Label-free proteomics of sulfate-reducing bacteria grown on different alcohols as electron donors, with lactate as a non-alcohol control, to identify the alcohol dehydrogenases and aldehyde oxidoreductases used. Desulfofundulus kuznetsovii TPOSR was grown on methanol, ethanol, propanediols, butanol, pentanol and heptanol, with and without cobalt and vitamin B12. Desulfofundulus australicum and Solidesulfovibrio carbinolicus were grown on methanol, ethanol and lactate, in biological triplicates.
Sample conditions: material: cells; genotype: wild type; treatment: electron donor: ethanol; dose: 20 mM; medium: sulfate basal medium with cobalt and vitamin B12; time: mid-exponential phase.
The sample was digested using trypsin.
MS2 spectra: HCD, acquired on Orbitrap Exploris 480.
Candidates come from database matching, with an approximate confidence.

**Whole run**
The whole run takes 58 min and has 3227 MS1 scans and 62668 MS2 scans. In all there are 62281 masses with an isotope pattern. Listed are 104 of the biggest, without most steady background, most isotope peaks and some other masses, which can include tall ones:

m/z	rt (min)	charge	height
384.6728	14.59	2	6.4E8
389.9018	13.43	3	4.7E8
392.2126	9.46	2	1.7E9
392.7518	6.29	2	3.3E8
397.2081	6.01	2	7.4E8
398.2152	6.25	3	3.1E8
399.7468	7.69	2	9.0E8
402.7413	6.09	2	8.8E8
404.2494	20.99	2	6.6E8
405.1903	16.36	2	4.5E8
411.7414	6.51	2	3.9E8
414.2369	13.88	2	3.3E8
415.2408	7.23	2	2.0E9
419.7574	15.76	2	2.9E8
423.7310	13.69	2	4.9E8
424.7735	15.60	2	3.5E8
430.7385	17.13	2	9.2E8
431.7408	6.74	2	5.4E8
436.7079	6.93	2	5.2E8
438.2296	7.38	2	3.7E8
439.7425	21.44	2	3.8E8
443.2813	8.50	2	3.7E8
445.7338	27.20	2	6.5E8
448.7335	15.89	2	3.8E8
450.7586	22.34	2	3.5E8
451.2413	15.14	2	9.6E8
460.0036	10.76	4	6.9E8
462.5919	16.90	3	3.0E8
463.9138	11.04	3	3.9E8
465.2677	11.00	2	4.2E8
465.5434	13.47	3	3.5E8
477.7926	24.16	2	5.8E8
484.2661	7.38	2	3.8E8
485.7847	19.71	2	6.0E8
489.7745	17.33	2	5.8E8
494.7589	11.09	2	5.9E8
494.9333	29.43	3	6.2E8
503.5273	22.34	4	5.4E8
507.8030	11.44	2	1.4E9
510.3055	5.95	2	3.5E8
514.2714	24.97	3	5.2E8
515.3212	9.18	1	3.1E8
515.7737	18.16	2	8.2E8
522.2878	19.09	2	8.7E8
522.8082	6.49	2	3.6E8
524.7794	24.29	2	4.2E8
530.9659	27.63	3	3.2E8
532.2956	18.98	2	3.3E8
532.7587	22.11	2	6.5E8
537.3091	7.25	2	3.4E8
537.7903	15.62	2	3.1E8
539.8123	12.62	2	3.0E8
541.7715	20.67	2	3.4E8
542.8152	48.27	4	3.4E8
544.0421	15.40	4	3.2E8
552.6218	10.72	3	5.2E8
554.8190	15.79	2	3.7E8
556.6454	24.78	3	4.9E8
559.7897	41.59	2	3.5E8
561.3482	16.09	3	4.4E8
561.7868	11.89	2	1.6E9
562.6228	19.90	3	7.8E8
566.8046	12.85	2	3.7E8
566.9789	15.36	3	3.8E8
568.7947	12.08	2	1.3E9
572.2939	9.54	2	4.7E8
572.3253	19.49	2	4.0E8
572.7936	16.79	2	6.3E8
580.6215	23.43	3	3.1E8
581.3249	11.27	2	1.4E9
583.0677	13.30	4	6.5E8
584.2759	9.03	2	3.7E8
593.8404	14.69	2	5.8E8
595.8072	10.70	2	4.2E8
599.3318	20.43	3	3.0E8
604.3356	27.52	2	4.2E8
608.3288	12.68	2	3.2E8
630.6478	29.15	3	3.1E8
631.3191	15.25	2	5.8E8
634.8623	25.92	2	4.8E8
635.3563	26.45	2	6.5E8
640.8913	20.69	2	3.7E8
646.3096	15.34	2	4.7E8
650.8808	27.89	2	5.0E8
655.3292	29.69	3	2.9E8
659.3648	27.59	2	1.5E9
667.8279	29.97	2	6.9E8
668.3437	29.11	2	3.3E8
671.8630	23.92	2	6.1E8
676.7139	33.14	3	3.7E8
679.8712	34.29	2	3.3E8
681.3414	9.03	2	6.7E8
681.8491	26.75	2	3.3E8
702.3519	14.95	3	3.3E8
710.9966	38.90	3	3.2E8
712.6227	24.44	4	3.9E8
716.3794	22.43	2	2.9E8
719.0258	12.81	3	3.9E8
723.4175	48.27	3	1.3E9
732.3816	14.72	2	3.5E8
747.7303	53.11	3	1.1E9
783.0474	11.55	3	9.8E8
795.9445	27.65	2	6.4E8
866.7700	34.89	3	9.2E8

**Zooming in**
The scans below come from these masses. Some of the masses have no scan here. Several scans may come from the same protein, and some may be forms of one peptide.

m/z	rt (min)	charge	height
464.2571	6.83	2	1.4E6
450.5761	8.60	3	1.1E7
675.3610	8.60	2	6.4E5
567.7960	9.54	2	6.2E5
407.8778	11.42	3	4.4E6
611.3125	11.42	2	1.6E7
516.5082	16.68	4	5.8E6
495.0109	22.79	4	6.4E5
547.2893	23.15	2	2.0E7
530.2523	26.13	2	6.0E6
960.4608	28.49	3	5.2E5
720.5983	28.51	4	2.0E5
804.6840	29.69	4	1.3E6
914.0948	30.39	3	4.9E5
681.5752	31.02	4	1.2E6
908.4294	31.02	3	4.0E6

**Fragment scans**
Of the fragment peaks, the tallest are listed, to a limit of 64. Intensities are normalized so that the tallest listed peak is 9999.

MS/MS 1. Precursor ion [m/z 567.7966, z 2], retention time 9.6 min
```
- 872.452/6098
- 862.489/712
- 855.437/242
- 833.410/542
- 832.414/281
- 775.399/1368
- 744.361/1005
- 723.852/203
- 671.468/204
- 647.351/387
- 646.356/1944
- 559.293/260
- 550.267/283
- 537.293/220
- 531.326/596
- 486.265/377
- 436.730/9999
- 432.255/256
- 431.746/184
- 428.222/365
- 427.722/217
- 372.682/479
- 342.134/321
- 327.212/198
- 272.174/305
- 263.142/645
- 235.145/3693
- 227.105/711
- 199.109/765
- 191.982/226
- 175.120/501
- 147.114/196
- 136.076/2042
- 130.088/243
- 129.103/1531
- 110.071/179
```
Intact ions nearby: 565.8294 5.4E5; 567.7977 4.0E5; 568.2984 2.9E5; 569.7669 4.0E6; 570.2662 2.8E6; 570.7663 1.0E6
Putative peptide: YVPEDVERK (99%)
Source protein: Leucine--tRNA ligase (leuS, A0A4P6HP58, Solidesulfovibrio carbinolicus)
Annotation: 129.103 = y(1)-H2O, 130.088 = y(1)-NH3, 136.076 = Imm-Y, 147.114 = y(1), 199.109 = int. PE-CO, 227.105 = int. PE, 235.145 = a(2), 263.142 = b(2), 342.134 = int. PED, 427.722 = y(7)-H2O++, 432.255 = y(3), 436.730 = y(7)++, 486.265 = y(8)++, 531.326 = y(4), 646.356 = y(5), 775.399 = y(6), 872.452 = y(7)

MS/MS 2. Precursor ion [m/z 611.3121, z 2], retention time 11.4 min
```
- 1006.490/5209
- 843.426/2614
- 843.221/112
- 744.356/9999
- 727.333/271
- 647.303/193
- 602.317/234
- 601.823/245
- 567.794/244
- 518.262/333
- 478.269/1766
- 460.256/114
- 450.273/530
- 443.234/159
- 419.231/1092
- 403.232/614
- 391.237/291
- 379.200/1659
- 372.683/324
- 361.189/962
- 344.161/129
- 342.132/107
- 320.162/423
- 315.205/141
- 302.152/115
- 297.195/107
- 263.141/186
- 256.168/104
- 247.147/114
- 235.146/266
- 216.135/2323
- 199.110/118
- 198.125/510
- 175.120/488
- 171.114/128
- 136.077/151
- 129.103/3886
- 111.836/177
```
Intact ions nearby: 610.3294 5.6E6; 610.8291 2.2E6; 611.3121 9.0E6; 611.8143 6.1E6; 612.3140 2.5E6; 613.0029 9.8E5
Putative peptide: SKYVPEDVER (99%)
Source protein: Leucine--tRNA ligase (leuS, A0A4P6HP58, Solidesulfovibrio carbinolicus)
Annotation: 136.077 = Imm-Y, 175.120 = y(1), 198.125 = b(2)-H2O, 199.110 = b(2)-NH3, 216.135 = b(2), 235.146 = int. YV-CO, 263.141 = int. YV, 342.132 = int. PED, 361.189 = b(3)-H2O, 372.683 = y(6)++, 379.200 = b(3), 391.237 = int. KYV, 403.232 = y(3), 450.273 = a(4), 460.256 = b(4)-H2O, 478.269 = b(4), 518.262 = y(4), 567.794 = y(9)++, 647.303 = y(5), 727.333 = y(6)-NH3, 744.356 = y(6), 843.426 = y(7), 1006.490 = y(8)

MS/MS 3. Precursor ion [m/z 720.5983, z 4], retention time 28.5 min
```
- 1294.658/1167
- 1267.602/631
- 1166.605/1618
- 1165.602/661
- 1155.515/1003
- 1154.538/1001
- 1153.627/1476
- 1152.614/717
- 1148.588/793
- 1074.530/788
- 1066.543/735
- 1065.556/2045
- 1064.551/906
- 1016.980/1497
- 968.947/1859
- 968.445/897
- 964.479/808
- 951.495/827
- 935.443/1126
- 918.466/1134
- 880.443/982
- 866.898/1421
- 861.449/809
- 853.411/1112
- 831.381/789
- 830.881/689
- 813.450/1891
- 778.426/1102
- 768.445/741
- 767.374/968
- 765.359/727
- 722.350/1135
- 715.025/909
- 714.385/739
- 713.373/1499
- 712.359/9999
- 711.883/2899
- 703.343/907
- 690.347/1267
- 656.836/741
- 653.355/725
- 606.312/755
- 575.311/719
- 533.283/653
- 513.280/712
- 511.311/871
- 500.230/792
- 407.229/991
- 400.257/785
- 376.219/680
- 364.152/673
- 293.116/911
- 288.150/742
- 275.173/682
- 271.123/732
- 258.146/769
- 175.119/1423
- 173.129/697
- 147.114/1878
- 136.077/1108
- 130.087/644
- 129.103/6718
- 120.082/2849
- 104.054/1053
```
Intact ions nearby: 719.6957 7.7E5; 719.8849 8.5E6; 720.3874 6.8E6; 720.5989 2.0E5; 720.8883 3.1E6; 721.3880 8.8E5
Putative peptide: RMEGHNVLHPMGWDAFGMPAENAAIK (90%)
Source protein: Leucine--tRNA ligase (leuS, A0A4P6HP58, Solidesulfovibrio carbinolicus)
Annotation: 104.054 = Imm-M, 120.082 = Imm-F, 129.103 = y(1)-H2O, 130.087 = y(1)-NH3, 147.114 = y(1), 271.123 = b(2)-NH3, 288.150 = b(2), 407.229 = y(8)++, 813.450 = y(8), 830.881 = b(14)++, 831.381 = b(14)++ isotope, 968.445 = b(17)++, 968.947 = b(17)++ isotope, 1074.530 = b(9), 1148.588 = y(11)

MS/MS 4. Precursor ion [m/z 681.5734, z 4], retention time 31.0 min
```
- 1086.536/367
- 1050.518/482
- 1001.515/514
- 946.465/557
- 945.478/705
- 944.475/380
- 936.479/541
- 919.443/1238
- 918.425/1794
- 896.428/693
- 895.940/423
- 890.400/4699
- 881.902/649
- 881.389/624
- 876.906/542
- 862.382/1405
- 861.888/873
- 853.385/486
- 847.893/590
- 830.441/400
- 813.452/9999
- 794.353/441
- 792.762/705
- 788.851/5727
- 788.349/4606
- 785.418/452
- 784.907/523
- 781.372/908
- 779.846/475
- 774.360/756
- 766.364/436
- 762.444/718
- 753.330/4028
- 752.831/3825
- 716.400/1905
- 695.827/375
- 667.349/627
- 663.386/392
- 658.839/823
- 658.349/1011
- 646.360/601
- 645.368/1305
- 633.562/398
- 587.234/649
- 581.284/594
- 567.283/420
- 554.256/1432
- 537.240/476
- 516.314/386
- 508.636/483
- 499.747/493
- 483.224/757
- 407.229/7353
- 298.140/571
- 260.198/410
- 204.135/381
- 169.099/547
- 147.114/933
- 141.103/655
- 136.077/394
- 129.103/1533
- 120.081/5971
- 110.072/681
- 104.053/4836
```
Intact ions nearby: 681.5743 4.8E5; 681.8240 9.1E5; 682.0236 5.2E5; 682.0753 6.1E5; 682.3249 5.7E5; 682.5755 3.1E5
Against scan 3, the neutral mass is about 156.10 Da lighter. The peaks in common include scan 3's y(1), y(8) and y(8)++. Shifted by that mass, divided by the ion's charge: scan 3's b(9) to 918.425 (b(8) here), b(14)++ to 752.831 (b(13)++ here), b(17)++ to 890.400 (b(16)++ here).
Putative peptide: MEGHNVLHPMGWDAFGMPAENAAIK (99%)
Source protein: Leucine--tRNA ligase (leuS, A0A4P6HP58, Solidesulfovibrio carbinolicus)
Annotation: 104.053 = Imm-M, 110.072 = Imm-H, 120.081 = Imm-F, 129.103 = y(1)-H2O, 141.103 = int. PA-CO, 147.114 = y(1), 169.099 = int. PA, 260.198 = y(2), 298.140 = int. PAE, 407.229 = y(8)++, 483.224 = int. PAENA, 516.314 = y(5), 587.234 = int. PMGWD, 645.368 = y(6), 716.400 = y(7), 752.831 = b(13)++, 753.330 = b(13)++ isotope, 779.846 = b(14)-NH3++, 781.372 = b(7), 788.349 = b(14)++, 788.851 = b(14)++ isotope, 813.452 = y(8), 861.888 = b(15)++, 862.382 = b(15)++ isotope, 881.389 = b(16)-H2O++, 890.400 = b(16)++, 918.425 = b(8), 1001.515 = y(10)

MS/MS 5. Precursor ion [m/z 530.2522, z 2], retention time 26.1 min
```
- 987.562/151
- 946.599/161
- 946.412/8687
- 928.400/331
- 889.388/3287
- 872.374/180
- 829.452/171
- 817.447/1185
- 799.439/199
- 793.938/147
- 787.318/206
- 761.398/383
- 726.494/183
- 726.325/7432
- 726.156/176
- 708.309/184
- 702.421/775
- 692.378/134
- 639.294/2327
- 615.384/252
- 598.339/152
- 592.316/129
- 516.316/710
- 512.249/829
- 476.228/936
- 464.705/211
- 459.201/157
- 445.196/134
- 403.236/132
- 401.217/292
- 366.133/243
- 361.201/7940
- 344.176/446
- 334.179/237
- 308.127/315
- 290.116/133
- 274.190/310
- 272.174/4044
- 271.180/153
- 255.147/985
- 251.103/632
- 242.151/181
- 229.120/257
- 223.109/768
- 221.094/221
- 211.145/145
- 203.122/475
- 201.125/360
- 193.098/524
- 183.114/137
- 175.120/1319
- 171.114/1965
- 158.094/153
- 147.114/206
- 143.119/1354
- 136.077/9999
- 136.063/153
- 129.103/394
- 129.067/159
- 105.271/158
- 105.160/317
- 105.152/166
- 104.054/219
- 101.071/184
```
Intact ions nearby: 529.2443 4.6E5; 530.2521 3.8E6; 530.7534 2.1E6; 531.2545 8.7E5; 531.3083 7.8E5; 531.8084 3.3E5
Putative peptide: LGYSYDWR (99%)
Source protein: Leucine--tRNA ligase (leuS, A0A4P6HP58, Solidesulfovibrio carbinolicus)
Annotation: 136.077 = Imm-Y, 143.119 = a(2), 158.094 = y(1)-NH3, 171.114 = b(2), 175.120 = y(1), 193.098 = int. GY-CO, 221.094 = int. GY, 223.109 = int. YS-CO, 251.103 = int. YS, 290.116 = int. GYS-H2O, 308.127 = int. GYS, 334.179 = b(3), 344.176 = y(2)-NH3, 361.201 = y(2), 366.133 = int. SYD, 445.196 = y(6)++, 459.201 = y(3)-NH3, 464.705 = y(7)-H2O++, 476.228 = y(3), 639.294 = y(4), 708.309 = y(5)-H2O, 726.325 = y(5), 889.388 = y(6), 928.400 = y(7)-H2O, 946.412 = y(7)
Apparently also in the isolation window: AGLDSVIEVR [z=2] - 129.067 = b(2), 242.151 = b(3), 274.190 = y(2), 516.316 = y(4), 615.384 = y(5), 702.421 = y(6), 817.447 = y(7)

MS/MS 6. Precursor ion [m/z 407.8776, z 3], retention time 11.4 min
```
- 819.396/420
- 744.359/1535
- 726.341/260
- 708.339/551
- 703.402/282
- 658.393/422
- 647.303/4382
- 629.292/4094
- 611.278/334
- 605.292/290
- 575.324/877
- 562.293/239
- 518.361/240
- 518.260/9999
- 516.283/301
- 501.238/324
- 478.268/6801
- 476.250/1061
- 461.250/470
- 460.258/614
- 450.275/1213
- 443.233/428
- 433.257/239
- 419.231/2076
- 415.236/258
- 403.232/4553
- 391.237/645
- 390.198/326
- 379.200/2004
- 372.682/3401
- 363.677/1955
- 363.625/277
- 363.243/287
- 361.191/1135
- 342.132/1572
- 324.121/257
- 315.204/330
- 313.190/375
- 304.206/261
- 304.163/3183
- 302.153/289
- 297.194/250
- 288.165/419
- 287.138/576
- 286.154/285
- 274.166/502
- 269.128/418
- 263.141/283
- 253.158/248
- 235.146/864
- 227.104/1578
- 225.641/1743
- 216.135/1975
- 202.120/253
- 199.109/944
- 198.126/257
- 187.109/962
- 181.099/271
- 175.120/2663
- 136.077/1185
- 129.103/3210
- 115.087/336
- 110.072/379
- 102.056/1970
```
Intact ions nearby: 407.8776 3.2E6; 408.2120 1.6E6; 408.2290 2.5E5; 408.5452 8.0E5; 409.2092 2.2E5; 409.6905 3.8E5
The same neutral mass as scan 2, in a different charge state and at about the same time. Recurring here: scan 2's b(3), b(4), y(1), y(3), y(4), y(5), y(6) and y(6)++.
Putative peptide: SKYVPEDVER (99%)
Source protein: Leucine--tRNA ligase (leuS, A0A4P6HP58, Solidesulfovibrio carbinolicus)
Annotation: 102.056 = Imm-E, 136.077 = Imm-Y, 175.120 = y(1), 181.099 = b(3)-H2O++, 198.126 = b(2)-H2O, 199.109 = b(2)-NH3, 202.120 = y(3)++, 216.135 = b(2), 227.104 = int. PE, 235.146 = int. YV-CO, 263.141 = int. YV, 286.154 = y(2)-H2O, 287.138 = y(2)-NH3, 288.165 = b(5)++, 304.163 = y(2), 324.121 = int. PED-H2O, 342.132 = int. PED, 361.191 = b(3)-H2O, 363.677 = y(6)-H2O++, 372.682 = y(6)++, 379.200 = b(3), 391.237 = int. KYV, 403.232 = y(3), 450.275 = a(4), 460.258 = b(4)-H2O, 478.268 = b(4), 501.238 = y(4)-NH3, 518.260 = y(4), 575.324 = b(5), 629.292 = y(5)-H2O, 647.303 = y(5), 726.341 = y(6)-H2O, 744.359 = y(6), 819.396 = b(7)

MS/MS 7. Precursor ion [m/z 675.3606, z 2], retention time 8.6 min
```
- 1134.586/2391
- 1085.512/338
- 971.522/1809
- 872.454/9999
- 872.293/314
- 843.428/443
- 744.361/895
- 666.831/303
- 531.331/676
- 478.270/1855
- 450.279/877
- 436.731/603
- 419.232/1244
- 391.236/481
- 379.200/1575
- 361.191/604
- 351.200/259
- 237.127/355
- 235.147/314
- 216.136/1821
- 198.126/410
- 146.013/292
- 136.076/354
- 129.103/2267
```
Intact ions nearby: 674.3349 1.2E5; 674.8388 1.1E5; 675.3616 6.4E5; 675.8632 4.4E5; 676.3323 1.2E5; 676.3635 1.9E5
Compared with scan 6, this peptide measures about 128.10 Da heavier. The peaks in common include that scan's b(2), b(3) and b(4). Moved by the same mass, divided by the ion's charge: scan 6's y(3) to 531.331 (y(4) here), y(6) to 872.454 (y(7) here), y(6)++ to 436.731 (y(7)++ here).
Putative peptide: SKYVPEDVERK (90%)
Source protein: Leucine--tRNA ligase (leuS, A0A4P6HP58, Solidesulfovibrio carbinolicus)
Annotation: 129.103 = y(1)-H2O, 136.076 = Imm-Y, 198.126 = b(2)-H2O, 216.136 = b(2), 361.191 = b(3)-H2O, 379.200 = b(3), 391.236 = int. KYV, 436.731 = y(7)++, 478.270 = b(4), 531.331 = y(4), 872.454 = y(7), 971.522 = y(8), 1134.586 = y(9)

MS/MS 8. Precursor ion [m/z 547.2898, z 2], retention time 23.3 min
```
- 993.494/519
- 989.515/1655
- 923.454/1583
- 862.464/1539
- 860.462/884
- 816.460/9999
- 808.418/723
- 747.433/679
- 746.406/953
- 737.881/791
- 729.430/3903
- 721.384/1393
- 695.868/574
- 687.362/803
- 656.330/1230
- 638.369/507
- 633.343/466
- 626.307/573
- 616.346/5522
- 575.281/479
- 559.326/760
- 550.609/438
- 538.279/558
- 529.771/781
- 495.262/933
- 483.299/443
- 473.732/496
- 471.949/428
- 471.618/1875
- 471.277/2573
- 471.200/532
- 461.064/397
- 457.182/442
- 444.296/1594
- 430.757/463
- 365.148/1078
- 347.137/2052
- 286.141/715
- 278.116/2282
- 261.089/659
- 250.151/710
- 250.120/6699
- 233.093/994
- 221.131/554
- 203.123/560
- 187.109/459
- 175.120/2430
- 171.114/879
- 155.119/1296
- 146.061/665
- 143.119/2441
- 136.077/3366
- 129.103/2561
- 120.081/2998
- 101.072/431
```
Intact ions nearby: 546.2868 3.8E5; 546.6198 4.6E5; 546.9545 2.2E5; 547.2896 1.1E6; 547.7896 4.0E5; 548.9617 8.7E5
Putative peptide: NYSIGDVVAR (99%)
Source protein: Leucine--tRNA ligase (leuS, A0A4P6HP58, Solidesulfovibrio carbinolicus)
Annotation: 136.077 = Imm-Y, 143.119 = int. IG-CO, 171.114 = int. IG, 175.120 = y(1), 250.120 = a(2), 261.089 = b(2)-NH3, 278.116 = b(2), 286.141 = int. IGD, 347.137 = b(3)-H2O, 365.148 = b(3), 444.296 = y(4), 538.279 = precursor-H2O++, 559.326 = y(5), 616.346 = y(6), 729.430 = y(7), 816.460 = y(8)

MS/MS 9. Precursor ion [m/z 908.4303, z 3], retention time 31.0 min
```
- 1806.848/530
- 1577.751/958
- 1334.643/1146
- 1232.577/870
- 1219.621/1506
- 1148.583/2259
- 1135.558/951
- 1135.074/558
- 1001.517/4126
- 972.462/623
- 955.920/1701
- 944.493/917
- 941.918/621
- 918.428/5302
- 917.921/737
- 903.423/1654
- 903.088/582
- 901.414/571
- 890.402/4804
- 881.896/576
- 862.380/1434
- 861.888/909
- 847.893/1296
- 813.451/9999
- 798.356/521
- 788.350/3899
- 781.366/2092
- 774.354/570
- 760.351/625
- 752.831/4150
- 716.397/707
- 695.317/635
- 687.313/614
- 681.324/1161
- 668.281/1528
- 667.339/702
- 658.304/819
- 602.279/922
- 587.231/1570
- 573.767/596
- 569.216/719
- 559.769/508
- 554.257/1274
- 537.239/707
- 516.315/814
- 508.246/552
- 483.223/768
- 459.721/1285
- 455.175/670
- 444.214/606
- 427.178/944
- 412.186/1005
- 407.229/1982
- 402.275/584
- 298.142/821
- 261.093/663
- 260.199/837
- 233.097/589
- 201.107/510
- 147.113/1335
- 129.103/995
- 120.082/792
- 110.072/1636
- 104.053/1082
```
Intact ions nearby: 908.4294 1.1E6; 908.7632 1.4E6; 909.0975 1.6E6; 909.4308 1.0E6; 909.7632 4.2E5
The same neutral mass as scan 4, in a different charge state and at about the same time. Recurring here: scan 4's b(16)++, y(1), y(2), y(5), y(7), y(8), y(8)++ and y(10).
Putative peptide: MEGHNVLHPMGWDAFGMPAENAAIK (99%)
Source protein: Leucine--tRNA ligase (leuS, A0A4P6HP58, Solidesulfovibrio carbinolicus)
Annotation: 104.053 = Imm-M, 110.072 = Imm-H, 120.082 = Imm-F, 129.103 = y(1)-H2O, 147.113 = y(1), 233.097 = a(2), 260.199 = y(2), 261.093 = b(2), 298.142 = int. PAE, 402.275 = y(4), 407.229 = y(8)++, 412.186 = int. PAEN, 427.178 = a(4), 455.175 = b(4), 459.721 = b(8)++, 483.223 = int. PAENA, 508.246 = b(9)++, 516.315 = y(5), 554.257 = int. PAENAA, 569.216 = b(5), 573.767 = b(10)++, 587.231 = int. PMGWD, 602.279 = b(11)++, 668.281 = b(6), 695.317 = b(12)++, 716.397 = y(7), 752.831 = b(13)++, 781.366 = b(7), 788.350 = b(14)++, 813.451 = y(8), 861.888 = b(15)++, 881.896 = b(16)-NH3++, 890.402 = b(16)++, 901.414 = b(8)-NH3, 903.423 = y(17)++, 918.428 = b(8), 944.493 = y(9), 955.920 = b(17)++, 1001.517 = y(10), 1135.074 = y(21)++, 1148.583 = y(11), 1219.621 = y(12), 1334.643 = y(13), 1577.751 = y(15)

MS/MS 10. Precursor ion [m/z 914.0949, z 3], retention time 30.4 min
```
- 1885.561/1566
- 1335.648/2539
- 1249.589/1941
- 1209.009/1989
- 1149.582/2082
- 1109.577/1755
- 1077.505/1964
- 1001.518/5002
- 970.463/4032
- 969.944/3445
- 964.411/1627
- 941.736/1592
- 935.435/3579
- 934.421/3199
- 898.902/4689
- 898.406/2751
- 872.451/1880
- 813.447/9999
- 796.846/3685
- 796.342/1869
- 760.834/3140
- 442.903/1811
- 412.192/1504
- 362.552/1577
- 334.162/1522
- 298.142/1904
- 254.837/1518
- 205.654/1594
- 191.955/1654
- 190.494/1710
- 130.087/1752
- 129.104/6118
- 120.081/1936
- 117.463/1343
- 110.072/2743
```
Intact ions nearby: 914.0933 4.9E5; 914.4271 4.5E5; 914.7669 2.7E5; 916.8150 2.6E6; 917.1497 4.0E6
Putative peptide: M[Oxidation]EGHNVLHPMGWDAFGMPAENAAIK with an M+1 precursor (45%); MEGH[Oxidation]NVLHPMGWDAFGMPAENAAIK with an M+1 precursor (20%); MEGHNVLH[Oxidation]PMGWDAFGMPAENAAIK with an M+1 precursor (20%)
The fragments leave the site open.
Source protein: Leucine--tRNA ligase (leuS, A0A4P6HP58, Solidesulfovibrio carbinolicus)
Annotation (top candidate): 110.072 = Imm-H, 120.081 = Imm-F, 129.104 = y(1)-H2O, 130.087 = y(1)-NH3, 298.142 = int. PAE, 760.834 = b(13)++, 796.342 = b(14)++, 796.846 = b(14)++ isotope, 813.447 = y(8), 898.406 = b(16)++, 898.902 = b(16)++ isotope, 934.421 = b(8), 1001.518 = y(10)

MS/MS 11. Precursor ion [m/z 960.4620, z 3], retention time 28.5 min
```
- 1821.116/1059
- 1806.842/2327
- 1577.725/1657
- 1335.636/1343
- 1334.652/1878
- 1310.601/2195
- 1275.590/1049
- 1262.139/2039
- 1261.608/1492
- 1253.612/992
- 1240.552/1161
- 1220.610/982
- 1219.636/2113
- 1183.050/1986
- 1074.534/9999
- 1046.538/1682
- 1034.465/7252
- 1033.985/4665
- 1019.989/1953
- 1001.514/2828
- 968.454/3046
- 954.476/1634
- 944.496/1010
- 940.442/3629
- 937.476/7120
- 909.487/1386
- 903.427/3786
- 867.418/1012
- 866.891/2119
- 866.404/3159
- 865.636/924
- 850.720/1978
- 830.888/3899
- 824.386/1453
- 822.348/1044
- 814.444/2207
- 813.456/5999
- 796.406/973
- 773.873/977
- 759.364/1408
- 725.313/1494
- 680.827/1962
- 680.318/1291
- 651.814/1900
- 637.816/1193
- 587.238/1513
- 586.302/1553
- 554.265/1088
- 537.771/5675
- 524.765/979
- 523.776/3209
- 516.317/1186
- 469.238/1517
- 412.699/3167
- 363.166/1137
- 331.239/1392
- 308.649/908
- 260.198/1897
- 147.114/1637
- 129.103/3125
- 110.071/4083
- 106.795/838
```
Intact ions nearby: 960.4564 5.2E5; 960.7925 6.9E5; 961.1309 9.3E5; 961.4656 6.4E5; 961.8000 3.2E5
The same neutral mass as scan 3, in a different charge state and at about the same time. The peaks in common include that scan's b(9), b(14)++, b(17)++, y(1) and y(8).
Putative peptide: RMEGHNVLHPMGWDAFGMPAENAAIK (99%)
Source protein: Leucine--tRNA ligase (leuS, A0A4P6HP58, Solidesulfovibrio carbinolicus)
Annotation: 110.071 = Imm-H, 129.103 = y(1)-H2O, 147.114 = y(1), 260.198 = y(2), 331.239 = y(3), 363.166 = b(6)++, 412.699 = b(7)++, 469.238 = b(8)++, 516.317 = y(5), 537.771 = b(9)++, 554.265 = int. PAENAA, 586.302 = b(10)++, 651.814 = b(11)++, 680.318 = b(12)++, 725.313 = b(6), 796.406 = y(8)-NH3, 813.456 = y(8), 824.386 = b(7), 830.888 = b(14)++, 866.404 = b(15)++, 903.427 = y(17)++, 937.476 = b(8), 944.496 = y(9), 954.476 = precursor-H2O+++, 968.454 = b(17)++, 1001.514 = y(10), 1019.989 = y(19)-NH3++, 1033.985 = b(18)++, 1046.538 = a(9), 1074.534 = b(9), 1219.636 = y(12), 1310.601 = b(24)++, 1334.652 = y(13), 1577.725 = y(15)

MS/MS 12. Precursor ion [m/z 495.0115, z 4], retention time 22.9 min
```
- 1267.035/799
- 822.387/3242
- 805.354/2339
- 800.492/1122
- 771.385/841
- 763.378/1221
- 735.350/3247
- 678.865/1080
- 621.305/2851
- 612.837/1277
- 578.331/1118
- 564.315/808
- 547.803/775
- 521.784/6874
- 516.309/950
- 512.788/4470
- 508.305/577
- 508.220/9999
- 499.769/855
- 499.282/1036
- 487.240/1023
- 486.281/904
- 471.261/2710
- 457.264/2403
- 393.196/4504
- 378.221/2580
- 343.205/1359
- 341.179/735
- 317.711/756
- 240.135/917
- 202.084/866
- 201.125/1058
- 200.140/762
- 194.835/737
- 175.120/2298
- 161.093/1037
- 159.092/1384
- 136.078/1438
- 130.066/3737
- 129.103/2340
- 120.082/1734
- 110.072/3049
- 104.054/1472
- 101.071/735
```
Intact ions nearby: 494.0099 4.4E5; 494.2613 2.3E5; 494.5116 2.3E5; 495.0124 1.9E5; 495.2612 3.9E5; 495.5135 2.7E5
Putative peptide: HKLHPAAWTISNIDSMR (99%)
Source protein: Leucine--tRNA ligase (leuS, A0A4P6HP58, Solidesulfovibrio carbinolicus)
Annotation: 104.054 = Imm-M, 110.072 = Imm-H, 159.092 = Imm-W, 175.120 = y(1), 201.125 = int. IS, 202.084 = int. SN, 240.135 = int. PAA, 378.221 = b(7)++, 393.196 = y(3), 471.261 = b(8)++, 499.282 = b(4)-NH3, 508.220 = y(4), 516.309 = b(4), 521.784 = b(9)++, 578.331 = b(10)++, 612.837 = b(11)-H2O++, 621.305 = y(5), 678.865 = b(12)++, 735.350 = y(6), 805.354 = y(7)-NH3, 822.387 = y(7)

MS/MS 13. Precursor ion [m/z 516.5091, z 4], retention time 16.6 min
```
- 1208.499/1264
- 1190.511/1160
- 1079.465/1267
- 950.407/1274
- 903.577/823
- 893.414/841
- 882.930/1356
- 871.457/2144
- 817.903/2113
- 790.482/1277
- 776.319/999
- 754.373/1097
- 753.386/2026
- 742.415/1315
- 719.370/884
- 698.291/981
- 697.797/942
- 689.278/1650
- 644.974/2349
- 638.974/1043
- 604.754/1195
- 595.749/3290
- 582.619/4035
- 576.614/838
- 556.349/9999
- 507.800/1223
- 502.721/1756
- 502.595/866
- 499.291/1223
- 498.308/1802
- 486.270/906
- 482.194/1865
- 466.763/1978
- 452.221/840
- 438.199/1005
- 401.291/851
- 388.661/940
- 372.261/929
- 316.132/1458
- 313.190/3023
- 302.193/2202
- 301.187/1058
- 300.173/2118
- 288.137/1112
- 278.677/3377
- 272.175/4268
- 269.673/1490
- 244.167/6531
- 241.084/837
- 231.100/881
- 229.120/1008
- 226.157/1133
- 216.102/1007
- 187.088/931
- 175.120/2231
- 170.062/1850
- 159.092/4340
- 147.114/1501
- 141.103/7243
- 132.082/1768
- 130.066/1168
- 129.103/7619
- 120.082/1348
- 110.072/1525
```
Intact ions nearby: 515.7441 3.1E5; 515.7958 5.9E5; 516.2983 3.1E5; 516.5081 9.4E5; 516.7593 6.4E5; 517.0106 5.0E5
Putative peptide: IWEEGGHFHVEADPSKPK (99%)
Source protein: Leucine--tRNA ligase (leuS, A0A4P6HP58, Solidesulfovibrio carbinolicus)
Annotation: 110.072 = Imm-H, 120.082 = Imm-F, 129.103 = y(1)-H2O, 147.114 = y(1), 159.092 = Imm-W, 226.157 = y(2)-H2O, 244.167 = y(2), 269.673 = y(5)-H2O++, 272.175 = a(2), 278.677 = y(5)++, 300.173 = b(2), 313.190 = int. PSK, 372.261 = y(3), 502.595 = y(14)+++, 556.349 = y(5), 742.415 = y(7), 753.386 = y(14)++, 817.903 = y(15)++, 871.457 = y(8)

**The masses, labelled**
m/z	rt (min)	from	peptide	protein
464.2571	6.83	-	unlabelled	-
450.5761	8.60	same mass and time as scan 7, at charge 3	SKYVPEDVERK	leuS
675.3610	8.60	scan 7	SKYVPEDVERK	leuS
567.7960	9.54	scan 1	YVPEDVERK	leuS
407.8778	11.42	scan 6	SKYVPEDVER	leuS
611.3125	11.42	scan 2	SKYVPEDVER	leuS
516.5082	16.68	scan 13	IWEEGGHFHVEADPSKPK	leuS
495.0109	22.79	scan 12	HKLHPAAWTISNIDSMR	leuS
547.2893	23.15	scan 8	NYSIGDVVAR	leuS
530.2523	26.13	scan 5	LGYSYDWR	leuS
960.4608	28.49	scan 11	RMEGHNVLHPMGWDAFGMPAENAAIK	leuS
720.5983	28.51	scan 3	RMEGHNVLHPMGWDAFGMPAENAAIK	leuS
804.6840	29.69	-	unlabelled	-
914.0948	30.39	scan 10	M[Oxidation]EGHNVLHPMGWDAFGMPAENAAIK with an M+1 precursor (site uncertain)	leuS
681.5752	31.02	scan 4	MEGHNVLHPMGWDAFGMPAENAAIK	leuS
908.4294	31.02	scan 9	MEGHNVLHPMGWDAFGMPAENAAIK	leuS

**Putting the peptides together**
- Scans 1, 2, 3, 4, 5, 6, 7, 8, 9, 10, 11, 12 and 13: 9 peptides of Leucine--tRNA ligase (leuS, A0A4P6HP58, Solidesulfovibrio carbinolicus). These scans cover residues 2-12, 16-33, 54-63, 66-108 and 114-121 of its 837 residues.